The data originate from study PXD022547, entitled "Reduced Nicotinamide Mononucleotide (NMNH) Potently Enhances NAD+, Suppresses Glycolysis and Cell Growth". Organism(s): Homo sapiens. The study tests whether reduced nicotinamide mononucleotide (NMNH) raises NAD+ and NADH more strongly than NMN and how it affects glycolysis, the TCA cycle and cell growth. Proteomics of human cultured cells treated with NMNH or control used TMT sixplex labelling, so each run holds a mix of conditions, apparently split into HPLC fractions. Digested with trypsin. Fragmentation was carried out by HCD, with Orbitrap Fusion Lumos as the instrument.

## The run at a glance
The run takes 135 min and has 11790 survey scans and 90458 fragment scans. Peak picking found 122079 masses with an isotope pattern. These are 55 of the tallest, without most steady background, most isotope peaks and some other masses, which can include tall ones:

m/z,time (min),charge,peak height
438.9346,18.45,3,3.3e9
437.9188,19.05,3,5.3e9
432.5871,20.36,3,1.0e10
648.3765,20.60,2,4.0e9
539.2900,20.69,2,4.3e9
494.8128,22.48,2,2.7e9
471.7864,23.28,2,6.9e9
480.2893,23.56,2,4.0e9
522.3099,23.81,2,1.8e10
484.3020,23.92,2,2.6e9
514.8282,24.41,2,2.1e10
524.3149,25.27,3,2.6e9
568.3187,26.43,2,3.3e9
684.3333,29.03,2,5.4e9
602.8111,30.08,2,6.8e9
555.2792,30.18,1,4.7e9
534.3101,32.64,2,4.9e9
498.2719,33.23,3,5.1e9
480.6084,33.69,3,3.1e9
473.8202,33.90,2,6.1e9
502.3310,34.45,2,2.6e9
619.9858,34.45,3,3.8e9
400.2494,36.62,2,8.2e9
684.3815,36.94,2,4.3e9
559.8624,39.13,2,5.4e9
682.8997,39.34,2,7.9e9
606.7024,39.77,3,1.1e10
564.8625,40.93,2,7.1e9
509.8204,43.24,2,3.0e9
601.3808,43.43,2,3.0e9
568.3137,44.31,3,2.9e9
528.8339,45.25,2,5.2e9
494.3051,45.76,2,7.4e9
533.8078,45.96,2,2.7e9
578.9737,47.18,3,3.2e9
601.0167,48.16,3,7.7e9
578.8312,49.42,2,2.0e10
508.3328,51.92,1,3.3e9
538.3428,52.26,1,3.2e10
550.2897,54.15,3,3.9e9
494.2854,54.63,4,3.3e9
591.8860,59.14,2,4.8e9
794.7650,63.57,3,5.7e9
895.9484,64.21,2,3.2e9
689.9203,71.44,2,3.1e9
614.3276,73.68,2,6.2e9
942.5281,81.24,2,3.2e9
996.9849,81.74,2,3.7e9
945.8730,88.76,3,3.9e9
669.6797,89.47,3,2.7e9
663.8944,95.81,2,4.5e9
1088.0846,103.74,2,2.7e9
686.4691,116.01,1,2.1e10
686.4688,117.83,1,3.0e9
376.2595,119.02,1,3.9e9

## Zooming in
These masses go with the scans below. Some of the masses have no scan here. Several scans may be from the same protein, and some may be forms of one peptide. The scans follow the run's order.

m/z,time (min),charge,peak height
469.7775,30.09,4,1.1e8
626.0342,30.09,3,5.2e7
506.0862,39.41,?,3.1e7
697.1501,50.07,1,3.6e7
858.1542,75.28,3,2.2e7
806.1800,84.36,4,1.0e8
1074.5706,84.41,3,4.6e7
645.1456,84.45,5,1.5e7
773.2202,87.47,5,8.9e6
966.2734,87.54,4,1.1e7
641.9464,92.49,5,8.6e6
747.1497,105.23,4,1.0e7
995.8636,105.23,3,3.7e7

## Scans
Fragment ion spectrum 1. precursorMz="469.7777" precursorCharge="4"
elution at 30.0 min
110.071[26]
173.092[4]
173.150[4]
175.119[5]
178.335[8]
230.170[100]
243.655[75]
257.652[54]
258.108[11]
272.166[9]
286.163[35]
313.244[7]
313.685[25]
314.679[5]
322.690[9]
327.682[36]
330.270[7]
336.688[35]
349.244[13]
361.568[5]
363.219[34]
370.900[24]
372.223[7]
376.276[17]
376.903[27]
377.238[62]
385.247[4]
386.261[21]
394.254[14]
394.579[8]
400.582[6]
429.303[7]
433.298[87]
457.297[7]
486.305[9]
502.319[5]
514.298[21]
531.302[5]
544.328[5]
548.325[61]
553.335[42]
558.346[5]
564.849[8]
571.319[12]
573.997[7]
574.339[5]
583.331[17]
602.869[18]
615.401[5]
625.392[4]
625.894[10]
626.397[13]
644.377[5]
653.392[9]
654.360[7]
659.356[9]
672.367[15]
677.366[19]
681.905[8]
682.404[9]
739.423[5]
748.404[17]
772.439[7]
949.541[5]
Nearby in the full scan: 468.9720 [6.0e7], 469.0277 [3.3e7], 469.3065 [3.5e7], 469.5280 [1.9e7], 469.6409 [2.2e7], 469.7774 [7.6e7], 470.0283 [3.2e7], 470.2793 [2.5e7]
Fragment annotation: 376.276 [y1] | 433.298 [y2] | 548.325 [y3] | 677.366 [y4] | 748.404 [y5] | 553.335 [y6^2] | 602.869 [y7^2] | 653.392 [y8^2] | 681.905 [y9^2] | 377.238 [b1] | 514.298 [b2] | 257.652 [b2^2] | 571.319 [b3] | 286.163 [b3^2] | 672.367 [b4] | 336.688 [b4^2] | 564.849 [b6^2] | 376.903 [b6^3] | 400.582 [b7^3] | 531.302 [y3-NH3] | 659.356 [y4-H2O] | 544.328 [y6-H2O^2] | 654.360 [b4-H2O] | 327.682 [b4-H2O^2] | 349.244 [a1] | 486.305 [a2] | 644.377 [a4] | 429.303 [int. K(tmt)A] | 558.346 [int. K(tmt)AE] | 615.401 [int. GTVK(tmt)] | 110.071 [H immonium] | 230.170 [tag ion] | 682.404 [y9^2+i]
Top hit: (tmt)-FHGTVK(tmt)AEN(deam)GK(tmt)
Conf.: 0.99
From: Glyceraldehyde-3-phosphate dehydrogenase (GAPDH, P04406)

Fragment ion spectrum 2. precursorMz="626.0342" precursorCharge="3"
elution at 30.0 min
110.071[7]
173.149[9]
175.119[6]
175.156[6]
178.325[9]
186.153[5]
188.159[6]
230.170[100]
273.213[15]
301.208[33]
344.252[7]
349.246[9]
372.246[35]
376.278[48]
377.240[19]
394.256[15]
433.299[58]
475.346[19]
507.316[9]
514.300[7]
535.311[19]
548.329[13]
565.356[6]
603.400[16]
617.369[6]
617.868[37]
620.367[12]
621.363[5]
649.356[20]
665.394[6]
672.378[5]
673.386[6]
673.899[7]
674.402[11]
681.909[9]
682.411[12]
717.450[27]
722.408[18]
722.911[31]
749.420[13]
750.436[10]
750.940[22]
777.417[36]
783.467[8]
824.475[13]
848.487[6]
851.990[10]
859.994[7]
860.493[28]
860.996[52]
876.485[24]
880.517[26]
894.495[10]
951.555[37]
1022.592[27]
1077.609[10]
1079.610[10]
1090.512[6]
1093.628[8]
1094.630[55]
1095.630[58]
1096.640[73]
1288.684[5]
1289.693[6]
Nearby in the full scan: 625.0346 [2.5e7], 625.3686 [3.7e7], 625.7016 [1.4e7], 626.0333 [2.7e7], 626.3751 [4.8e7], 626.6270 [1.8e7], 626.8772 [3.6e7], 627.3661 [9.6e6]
Same neutral mass as scan 1, in a different charge state and at about the same time. Recurring here: scan 1's b1, b2, y1, y2, y3 and y9^2.
Fragment annotation: 376.278 [y1] | 433.299 [y2] | 548.329 [y3] | 681.909 [y9^2] | 750.436 [y10^2] | 377.240 [b1] | 514.300 [b2] | 722.408 [b9^2] | 349.246 [a1] | 620.367 [precursor-NH3^3] | 110.071 [H immonium] | 230.170 [tag ion] | 682.411 [y9^2+i]
Top hit: (tmt)-FHGTVK(tmt)AEN(deam)GK(tmt)
Conf.: 0.99
From: Glyceraldehyde-3-phosphate dehydrogenase (GAPDH, P04406)

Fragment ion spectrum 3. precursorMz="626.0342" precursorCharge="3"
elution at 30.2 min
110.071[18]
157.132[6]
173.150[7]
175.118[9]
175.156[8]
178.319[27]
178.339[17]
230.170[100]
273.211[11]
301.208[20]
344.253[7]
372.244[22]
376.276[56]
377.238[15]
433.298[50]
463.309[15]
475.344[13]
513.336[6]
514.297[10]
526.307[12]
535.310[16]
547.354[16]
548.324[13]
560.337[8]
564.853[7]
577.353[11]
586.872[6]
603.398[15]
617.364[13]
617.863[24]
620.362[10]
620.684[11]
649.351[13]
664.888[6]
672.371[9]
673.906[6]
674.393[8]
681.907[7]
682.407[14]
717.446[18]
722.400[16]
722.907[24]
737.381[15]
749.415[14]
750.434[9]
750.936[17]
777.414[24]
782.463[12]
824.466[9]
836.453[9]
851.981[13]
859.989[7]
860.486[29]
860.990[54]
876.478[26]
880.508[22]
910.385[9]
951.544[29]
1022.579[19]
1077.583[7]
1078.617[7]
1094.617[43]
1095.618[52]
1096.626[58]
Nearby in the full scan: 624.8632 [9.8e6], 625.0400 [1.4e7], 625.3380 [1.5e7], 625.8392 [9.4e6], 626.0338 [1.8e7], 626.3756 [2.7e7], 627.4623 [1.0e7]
Same precursor as scan 2 and at about the same time. Recurring here: that scan's b1, b2, b9^2, y1, y2, y3, y9^2 and y10^2.
Fragment annotation: 376.276 [y1] | 433.298 [y2] | 548.324 [y3] | 681.907 [y9^2] | 750.434 [y10^2] | 377.238 [b1] | 514.297 [b2] | 672.371 [b4] | 564.853 [b6^2] | 664.888 [b8^2] | 722.400 [b9^2] | 620.362 [precursor-NH3^3] | 110.071 [H immonium] | 230.170 [tag ion] | 722.907 [b9^2+i]
Top hit: (tmt)-FHGTVK(tmt)AEN(deam)GK(tmt)
Conf.: 0.99
From: Glyceraldehyde-3-phosphate dehydrogenase (GAPDH, P04406)

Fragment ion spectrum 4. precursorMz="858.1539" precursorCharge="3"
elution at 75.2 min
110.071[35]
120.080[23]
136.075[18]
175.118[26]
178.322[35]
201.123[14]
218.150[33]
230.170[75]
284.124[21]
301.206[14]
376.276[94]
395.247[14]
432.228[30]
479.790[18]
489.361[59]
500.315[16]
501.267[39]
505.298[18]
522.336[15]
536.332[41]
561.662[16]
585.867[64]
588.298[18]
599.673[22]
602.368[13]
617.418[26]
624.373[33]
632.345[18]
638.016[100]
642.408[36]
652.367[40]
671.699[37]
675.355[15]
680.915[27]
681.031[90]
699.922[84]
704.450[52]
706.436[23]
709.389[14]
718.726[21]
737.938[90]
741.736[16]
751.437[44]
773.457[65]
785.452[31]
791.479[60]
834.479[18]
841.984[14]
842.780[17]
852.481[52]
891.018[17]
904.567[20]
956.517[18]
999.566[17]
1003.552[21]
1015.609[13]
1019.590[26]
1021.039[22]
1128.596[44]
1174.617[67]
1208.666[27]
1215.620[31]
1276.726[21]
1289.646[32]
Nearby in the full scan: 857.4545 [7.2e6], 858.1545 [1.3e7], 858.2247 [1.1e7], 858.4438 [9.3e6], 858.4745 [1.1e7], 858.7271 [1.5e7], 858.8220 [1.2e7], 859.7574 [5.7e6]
Fragment annotation: 175.118 [y1] | 1003.552 [y8] | 1174.617 [y10] | 1289.646 [y11] | 301.206 [b1] | 479.790 [b5^2] | 536.332 [b6^2] | 585.867 [b7^2] | 642.408 [b8^2] | 699.922 [b9^2] | 785.452 [b11^2] | 852.481 [precursor-NH3^3] | 120.080 [F immonium] | 230.170 [tag ion]
Top hit: (tmt)-AENGK(tmt)LVIN(deam)GNPITIFQER
Conf.: 0.99
From: Glyceraldehyde-3-phosphate dehydrogenase (GAPDH, P04406)

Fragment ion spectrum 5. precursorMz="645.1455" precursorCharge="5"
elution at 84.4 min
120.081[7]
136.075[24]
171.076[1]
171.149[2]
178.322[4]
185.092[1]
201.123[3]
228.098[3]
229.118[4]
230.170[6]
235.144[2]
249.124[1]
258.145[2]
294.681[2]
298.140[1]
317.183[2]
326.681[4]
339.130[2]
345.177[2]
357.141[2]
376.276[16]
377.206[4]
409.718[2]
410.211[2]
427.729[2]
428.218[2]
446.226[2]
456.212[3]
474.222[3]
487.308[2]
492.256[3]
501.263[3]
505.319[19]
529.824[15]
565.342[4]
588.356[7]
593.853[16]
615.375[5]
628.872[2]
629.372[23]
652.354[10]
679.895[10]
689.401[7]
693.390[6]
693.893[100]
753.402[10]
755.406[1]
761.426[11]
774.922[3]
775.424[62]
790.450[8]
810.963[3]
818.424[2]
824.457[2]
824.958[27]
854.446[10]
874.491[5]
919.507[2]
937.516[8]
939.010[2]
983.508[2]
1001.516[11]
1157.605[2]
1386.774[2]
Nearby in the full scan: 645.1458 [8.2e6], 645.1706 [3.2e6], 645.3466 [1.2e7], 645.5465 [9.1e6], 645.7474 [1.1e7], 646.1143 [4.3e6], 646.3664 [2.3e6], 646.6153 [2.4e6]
Fragment annotation: 376.276 [y1] | 505.319 [y2] | 652.354 [y3] | 326.681 [y3^2] | 753.402 [y4] | 377.206 [y4^2] | 854.446 [y5] | 427.729 [y5^2] | 1001.516 [y6] | 501.263 [y6^2] | 1157.605 [y8] | 529.824 [b5^2] | 565.342 [b6^2] | 593.853 [b7^2] | 629.372 [b8^2] | 1386.774 [b9] | 693.893 [b9^2] | 775.424 [b10^2] | 824.958 [b11^2] | 874.491 [b12^2] | 939.010 [b13^2] | 487.308 [y2-H2O] | 588.356 [y3-CH4SO] | 294.681 [y3-CH4SO^2] | 689.401 [y4-CH4SO] | 790.450 [y5-CH4SO] | 937.516 [y6-CH4SO] | 983.508 [y6-H2O] | 492.256 [y6-H2O^2] | 201.123 [int. VE-CO] | 229.118 [int. VE] | 249.124 [int. FT] | 258.145 [int. TGV] | 345.177 [int. STGV] | 120.081 [F immonium] | 136.075 [Y immonium] | 230.170 [tag ion]
Top hit: (tmt)-IK(tmt)WGDAGAEYVVESTGVFTTM(ox)EK(tmt)
Conf.: 0.99
From: Glyceraldehyde-3-phosphate dehydrogenase (GAPDH, P04406)

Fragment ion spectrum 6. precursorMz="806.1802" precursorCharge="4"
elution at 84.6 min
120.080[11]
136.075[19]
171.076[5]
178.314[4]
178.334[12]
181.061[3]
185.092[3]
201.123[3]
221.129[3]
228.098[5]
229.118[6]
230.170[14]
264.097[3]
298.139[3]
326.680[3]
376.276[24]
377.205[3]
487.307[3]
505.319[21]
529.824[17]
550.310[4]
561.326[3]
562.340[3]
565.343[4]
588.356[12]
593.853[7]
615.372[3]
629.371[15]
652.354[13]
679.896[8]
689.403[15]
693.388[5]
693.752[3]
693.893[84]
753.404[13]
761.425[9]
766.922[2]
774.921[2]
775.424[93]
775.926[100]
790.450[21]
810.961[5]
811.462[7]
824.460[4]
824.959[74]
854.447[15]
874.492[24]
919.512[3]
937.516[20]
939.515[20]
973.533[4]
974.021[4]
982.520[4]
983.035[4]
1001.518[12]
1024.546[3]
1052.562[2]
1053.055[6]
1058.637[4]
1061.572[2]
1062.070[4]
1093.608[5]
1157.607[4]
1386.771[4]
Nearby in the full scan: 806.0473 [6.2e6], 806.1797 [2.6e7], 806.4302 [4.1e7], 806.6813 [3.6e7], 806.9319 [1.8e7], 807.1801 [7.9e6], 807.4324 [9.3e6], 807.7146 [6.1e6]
Same neutral mass as scan 5, at another charge and at about the same time. The peaks in common include scan 5's y2, y3, y3^2, y4, y4^2, y5, y6 and y8.
Fragment annotation: 376.276 [y1] | 505.319 [y2] | 652.354 [y3] | 326.680 [y3^2] | 753.404 [y4] | 377.205 [y4^2] | 854.447 [y5] | 1001.518 [y6] | 1157.607 [y8] | 1058.637 [b5] | 529.824 [b5^2] | 565.343 [b6^2] | 593.853 [b7^2] | 629.371 [b8^2] | 1386.771 [b9] | 693.893 [b9^2] | 775.424 [b10^2] | 824.959 [b11^2] | 874.492 [b12^2] | 1061.572 [b16^2] | 487.307 [y2-H2O] | 588.356 [y3-CH4SO] | 689.403 [y4-CH4SO] | 790.450 [y5-CH4SO] | 937.516 [y6-CH4SO] | 1093.608 [y8-CH4SO] | 973.533 [b14-H2O^2] | 974.021 [b14-NH3^2] | 1024.546 [b15-NH3^2] | 1052.562 [b16-H2O^2] | 1053.055 [b16-NH3^2] | 201.123 [int. VE-CO] | 229.118 [int. VE] | 120.080 [F immonium] | 136.075 [Y immonium] | 230.170 [tag ion] | 775.926 [b10^2+i] | 1062.070 [b16^2+i]
Top hit: (tmt)-IK(tmt)WGDAGAEYVVESTGVFTTM(ox)EK(tmt)
Conf.: 0.99
From: Glyceraldehyde-3-phosphate dehydrogenase (GAPDH, P04406)

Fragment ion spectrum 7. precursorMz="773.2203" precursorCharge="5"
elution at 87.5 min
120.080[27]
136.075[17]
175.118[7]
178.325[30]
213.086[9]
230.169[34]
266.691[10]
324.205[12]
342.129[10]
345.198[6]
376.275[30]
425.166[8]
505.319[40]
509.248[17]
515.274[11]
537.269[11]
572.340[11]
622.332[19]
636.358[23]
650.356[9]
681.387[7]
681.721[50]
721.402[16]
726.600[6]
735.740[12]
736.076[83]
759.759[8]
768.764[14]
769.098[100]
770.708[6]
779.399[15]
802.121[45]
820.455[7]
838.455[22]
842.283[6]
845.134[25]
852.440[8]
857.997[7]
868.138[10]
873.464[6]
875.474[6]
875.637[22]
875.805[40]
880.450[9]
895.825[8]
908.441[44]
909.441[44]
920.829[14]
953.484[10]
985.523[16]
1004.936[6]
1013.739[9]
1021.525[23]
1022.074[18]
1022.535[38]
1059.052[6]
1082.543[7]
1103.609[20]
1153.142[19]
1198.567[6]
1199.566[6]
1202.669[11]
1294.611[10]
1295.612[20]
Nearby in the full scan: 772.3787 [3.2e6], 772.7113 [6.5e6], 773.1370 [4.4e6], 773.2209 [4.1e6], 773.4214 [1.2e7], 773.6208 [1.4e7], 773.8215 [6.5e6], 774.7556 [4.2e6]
Fragment annotation: 376.275 [y1] | 505.319 [y2] | 636.358 [y3] | 838.455 [y5] | 985.523 [y6] | 779.399 [y12^2] | 345.198 [b1] | 572.340 [b9^3] | 1022.074 [b13^2] | 681.721 [b13^3] | 1103.609 [b14^2] | 736.076 [b14^3] | 1153.142 [b15^2] | 769.098 [b15^3] | 1202.669 [b16^2] | 802.121 [b16^3] | 845.134 [b17^3] | 120.080 [F immonium] | 136.075 [Y immonium] | 230.169 [tag ion]
Top hit: (tmt)-DPSK(tmt)IK(tmt)WGDAGAEYVVESTGVFTTMEK(tmt)
Conf.: 0.90
From: Glyceraldehyde-3-phosphate dehydrogenase (GAPDH, P04406)
Probably co-isolated: (tmt)-C(cam)FIEEIPDETMVIGNYR/3 at m/z 772.38, with 175.118 [y1] | 509.248 [y4] | 537.269 [b2] | 622.332 [y5] | 650.356 [b3] | 721.402 [y6] | 852.440 [y7] | 908.441 [b5] | 953.484 [y8] | 1021.525 [b6] | 1294.611 [y11]

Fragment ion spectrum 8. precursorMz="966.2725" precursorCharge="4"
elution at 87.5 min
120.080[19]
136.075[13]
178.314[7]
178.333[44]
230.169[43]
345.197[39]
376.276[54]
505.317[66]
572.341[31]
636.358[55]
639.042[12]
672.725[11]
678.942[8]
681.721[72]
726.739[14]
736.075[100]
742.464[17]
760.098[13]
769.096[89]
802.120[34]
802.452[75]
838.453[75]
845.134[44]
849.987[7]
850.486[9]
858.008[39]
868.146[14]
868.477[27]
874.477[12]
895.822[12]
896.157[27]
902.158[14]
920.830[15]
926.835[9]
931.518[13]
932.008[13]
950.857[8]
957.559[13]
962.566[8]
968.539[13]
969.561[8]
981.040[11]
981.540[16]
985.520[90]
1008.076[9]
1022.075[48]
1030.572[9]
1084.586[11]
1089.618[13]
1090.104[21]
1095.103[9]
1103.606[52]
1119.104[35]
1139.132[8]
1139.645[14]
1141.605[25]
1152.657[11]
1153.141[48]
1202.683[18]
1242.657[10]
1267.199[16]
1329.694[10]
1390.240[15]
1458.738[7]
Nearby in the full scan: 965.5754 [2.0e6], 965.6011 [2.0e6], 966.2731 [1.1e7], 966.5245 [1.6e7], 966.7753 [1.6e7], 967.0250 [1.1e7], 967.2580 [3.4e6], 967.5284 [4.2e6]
Same neutral mass as scan 7, at another charge and at about the same time. The peaks in common include scan 7's b16^2, b16^3, b17^3, y1, y2, y3, y5 and y6.
Fragment annotation: 376.276 [y1] | 505.317 [y2] | 636.358 [y3] | 838.453 [y5] | 985.520 [y6] | 1084.586 [y7] | 1141.605 [y8] | 1242.657 [y9] | 1329.694 [y10] | 1458.738 [y11] | 345.197 [b1] | 678.942 [b6^2] | 858.008 [b9^2] | 572.341 [b9^3] | 957.559 [b12^2] | 1022.075 [b13^2] | 681.721 [b13^3] | 1103.606 [b14^2] | 736.075 [b14^3] | 1153.141 [b15^2] | 769.096 [b15^3] | 1202.683 [b16^2] | 802.120 [b16^3] | 1267.199 [b17^2] | 845.134 [b17^3] | 926.835 [b20^3] | 1095.103 [b14-NH3^2] | 120.080 [F immonium] | 136.075 [Y immonium] | 230.169 [tag ion] | 802.452 [b16^3+i]
Top hit: (tmt)-DPSK(tmt)IK(tmt)WGDAGAEYVVESTGVFTTMEK(tmt)
Conf.: 0.99
From: Glyceraldehyde-3-phosphate dehydrogenase (GAPDH, P04406)

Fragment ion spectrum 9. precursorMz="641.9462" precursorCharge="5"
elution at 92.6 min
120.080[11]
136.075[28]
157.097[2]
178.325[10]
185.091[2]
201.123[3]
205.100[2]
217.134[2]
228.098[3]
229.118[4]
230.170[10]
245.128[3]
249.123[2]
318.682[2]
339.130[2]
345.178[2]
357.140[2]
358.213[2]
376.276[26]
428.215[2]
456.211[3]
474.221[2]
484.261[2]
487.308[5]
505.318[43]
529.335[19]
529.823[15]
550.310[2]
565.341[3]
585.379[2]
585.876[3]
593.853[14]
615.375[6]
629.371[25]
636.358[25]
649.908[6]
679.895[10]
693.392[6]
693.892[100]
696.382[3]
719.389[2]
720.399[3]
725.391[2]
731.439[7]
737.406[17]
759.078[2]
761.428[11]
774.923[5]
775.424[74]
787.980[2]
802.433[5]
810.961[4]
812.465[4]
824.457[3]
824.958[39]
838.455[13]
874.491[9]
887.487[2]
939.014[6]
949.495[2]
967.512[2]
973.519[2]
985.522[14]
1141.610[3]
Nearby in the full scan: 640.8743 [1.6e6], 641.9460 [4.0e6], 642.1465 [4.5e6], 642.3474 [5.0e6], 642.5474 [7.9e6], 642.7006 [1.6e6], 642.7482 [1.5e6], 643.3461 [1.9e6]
Against scan 5, this peptide measures about 16.00 Da lighter. Shared peaks include scan 5's b8^2, b9^2, b10^2, b11^2, b12^2, b13^2, y1 and y2. Shifted by that mass, divided by the ion's charge: that scan's y3 to 636.358, y3^2 to 318.682, y4 to 737.406, y5 to 838.455, y6 to 985.522.
Fragment annotation: 376.276 [y1] | 505.318 [y2] | 636.358 [y3] | 318.682 [y3^2] | 737.406 [y4] | 838.455 [y5] | 985.522 [y6] | 1141.610 [y8] | 529.823 [b5^2] | 565.341 [b6^2] | 593.853 [b7^2] | 629.371 [b8^2] | 693.892 [b9^2] | 775.424 [b10^2] | 824.958 [b11^2] | 874.491 [b12^2] | 939.014 [b13^2] | 487.308 [y2-H2O] | 719.389 [y4-H2O] | 967.512 [y6-H2O] | 484.261 [y6-H2O^2] | 973.519 [b14-H2O^2] | 157.097 [int. GV] | 201.123 [int. VE-CO] | 229.118 [int. VE] | 249.123 [int. FT] | 345.178 [int. STGV] | 120.080 [F immonium] | 136.075 [Y immonium] | 230.170 [tag ion]
Top hit: (tmt)-IK(tmt)WGDAGAEYVVESTGVFTTMEK(tmt)
Conf.: 0.99
From: Glyceraldehyde-3-phosphate dehydrogenase (GAPDH, P04406)

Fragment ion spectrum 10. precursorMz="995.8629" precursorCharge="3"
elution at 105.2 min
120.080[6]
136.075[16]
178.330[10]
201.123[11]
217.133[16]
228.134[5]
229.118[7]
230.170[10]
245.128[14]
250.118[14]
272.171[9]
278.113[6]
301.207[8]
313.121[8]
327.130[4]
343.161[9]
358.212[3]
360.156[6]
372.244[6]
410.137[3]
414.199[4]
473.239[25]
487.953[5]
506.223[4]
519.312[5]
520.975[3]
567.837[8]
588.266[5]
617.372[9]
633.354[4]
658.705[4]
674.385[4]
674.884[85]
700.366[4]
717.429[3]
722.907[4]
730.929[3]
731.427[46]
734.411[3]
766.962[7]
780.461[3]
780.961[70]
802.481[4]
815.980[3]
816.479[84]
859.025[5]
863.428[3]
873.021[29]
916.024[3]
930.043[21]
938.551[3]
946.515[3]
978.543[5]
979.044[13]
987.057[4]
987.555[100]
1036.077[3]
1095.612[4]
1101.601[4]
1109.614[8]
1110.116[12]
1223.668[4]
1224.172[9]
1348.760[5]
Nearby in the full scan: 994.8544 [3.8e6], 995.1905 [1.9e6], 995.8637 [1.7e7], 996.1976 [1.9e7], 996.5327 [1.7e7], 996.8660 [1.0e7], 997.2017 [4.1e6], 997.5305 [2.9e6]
Fragment annotation: 313.121 [y2] | 301.207 [b1] | 372.244 [b2] | 519.312 [b3] | 633.354 [b4] | 567.837 [b7^2] | 617.372 [b8^2] | 1348.760 [b9] | 674.884 [b9^2] | 731.427 [b10^2] | 780.961 [b11^2] | 816.479 [b12^2] | 873.021 [b13^2] | 930.043 [b14^2] | 987.555 [b15^2] | 1036.077 [b16^2] | 1109.614 [b17^2] | 1223.668 [b19^2] | 410.137 [y3-NH3] | 722.907 [b10-NH3^2] | 978.543 [b15-H2O^2] | 979.044 [b15-NH3^2] | 201.123 [int. DI-CO] | 217.133 [int. PF-CO] | 228.134 [int. IN] | 229.118 [int. DI] | 245.128 [int. PF] | 250.118 [int. NY-CO] | 278.113 [int. NY] | 327.130 [int. NDP] | 343.161 [int. IND] | 358.212 [int. PFI] | 360.156 [int. DPF] | 414.199 [int. AIND] | 473.239 [int. DPFI] | 506.223 [int. DLNY] | 700.366 [int. PFIDLN] | 120.080 [F immonium] | 136.075 [Y immonium] | 230.170 [tag ion] | 1110.116 [b17^2+i] | 1224.172 [b19^2+i]
Top hit: (tmt)-AAFNSGK(tmt)VDIVAINDPFIDLNYM
Conf.: 0.99
From: Glyceraldehyde-3-phosphate dehydrogenase (GAPDH, P04406)

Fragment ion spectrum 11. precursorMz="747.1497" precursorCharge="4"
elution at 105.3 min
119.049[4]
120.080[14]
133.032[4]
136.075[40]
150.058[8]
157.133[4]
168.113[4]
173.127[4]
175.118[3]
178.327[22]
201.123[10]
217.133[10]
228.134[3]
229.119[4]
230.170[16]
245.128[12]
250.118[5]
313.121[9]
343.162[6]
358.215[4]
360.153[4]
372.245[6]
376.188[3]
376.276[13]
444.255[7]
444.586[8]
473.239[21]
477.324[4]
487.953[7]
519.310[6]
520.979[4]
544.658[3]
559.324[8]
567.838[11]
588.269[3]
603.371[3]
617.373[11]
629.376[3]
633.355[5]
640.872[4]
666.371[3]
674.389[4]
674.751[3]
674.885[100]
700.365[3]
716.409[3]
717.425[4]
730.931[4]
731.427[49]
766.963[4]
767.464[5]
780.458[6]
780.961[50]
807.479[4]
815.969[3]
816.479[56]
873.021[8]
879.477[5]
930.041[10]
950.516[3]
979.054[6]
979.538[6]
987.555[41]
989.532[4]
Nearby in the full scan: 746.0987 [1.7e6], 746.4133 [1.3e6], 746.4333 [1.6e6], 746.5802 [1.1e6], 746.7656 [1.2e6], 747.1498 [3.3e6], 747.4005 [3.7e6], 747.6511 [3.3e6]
The same neutral mass as scan 10, at another charge and at about the same time. Recurring here: scan 10's b9^2, b10^2, b11^2, b12^2, b13^2, b14^2, b15^2 and y2.
Fragment annotation: 150.058 [y1] | 313.121 [y2] | 372.245 [b2] | 519.310 [b3] | 633.355 [b4] | 567.838 [b7^2] | 617.373 [b8^2] | 674.885 [b9^2] | 731.427 [b10^2] | 780.961 [b11^2] | 816.479 [b12^2] | 873.021 [b13^2] | 930.041 [b14^2] | 987.555 [b15^2] | 559.324 [b7-NH3^2] | 666.371 [b9-NH3^2] | 807.479 [b12-H2O^2] | 201.123 [int. DI-CO] | 217.133 [int. PF-CO] | 228.134 [int. IN] | 229.119 [int. DI] | 245.128 [int. PF] | 343.162 [int. IND] | 358.215 [int. PFI] | 360.153 [int. DPF] | 376.188 [int. FID] | 473.239 [int. DPFI] | 700.365 [int. PFIDLN] | 120.080 [F immonium] | 136.075 [Y immonium] | 230.170 [tag ion]
Top hit: (tmt)-AAFNSGK(tmt)VDIVAINDPFIDLNYM
Conf.: 0.99
From: Glyceraldehyde-3-phosphate dehydrogenase (GAPDH, P04406)

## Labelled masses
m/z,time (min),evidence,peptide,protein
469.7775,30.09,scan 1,(tmt)-FHGTVK(tmt)AEN(deam)GK(tmt),GAPDH
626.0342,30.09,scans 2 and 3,(tmt)-FHGTVK(tmt)AEN(deam)GK(tmt),GAPDH
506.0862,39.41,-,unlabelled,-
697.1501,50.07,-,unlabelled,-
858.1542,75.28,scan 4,(tmt)-AENGK(tmt)LVIN(deam)GNPITIFQER,GAPDH
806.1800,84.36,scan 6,(tmt)-IK(tmt)WGDAGAEYVVESTGVFTTM(ox)EK(tmt),GAPDH
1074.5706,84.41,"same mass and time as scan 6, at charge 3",(tmt)-IK(tmt)WGDAGAEYVVESTGVFTTM(ox)EK(tmt),GAPDH
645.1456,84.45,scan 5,(tmt)-IK(tmt)WGDAGAEYVVESTGVFTTM(ox)EK(tmt),GAPDH
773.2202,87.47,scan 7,(tmt)-DPSK(tmt)IK(tmt)WGDAGAEYVVESTGVFTTMEK(tmt),GAPDH
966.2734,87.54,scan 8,(tmt)-DPSK(tmt)IK(tmt)WGDAGAEYVVESTGVFTTMEK(tmt),GAPDH
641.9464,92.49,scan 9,(tmt)-IK(tmt)WGDAGAEYVVESTGVFTTMEK(tmt),GAPDH
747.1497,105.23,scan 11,(tmt)-AAFNSGK(tmt)VDIVAINDPFIDLNYM,GAPDH
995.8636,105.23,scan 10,(tmt)-AAFNSGK(tmt)VDIVAINDPFIDLNYM,GAPDH

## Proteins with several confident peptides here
- Scans 1, 2, 3, 4, 5, 6, 7, 8, 9, 10 and 11: 5 peptides of Glyceraldehyde-3-phosphate dehydrogenase (GAPDH, P04406). These scans cover residues 21-43 and 56-107 of its 335 residues.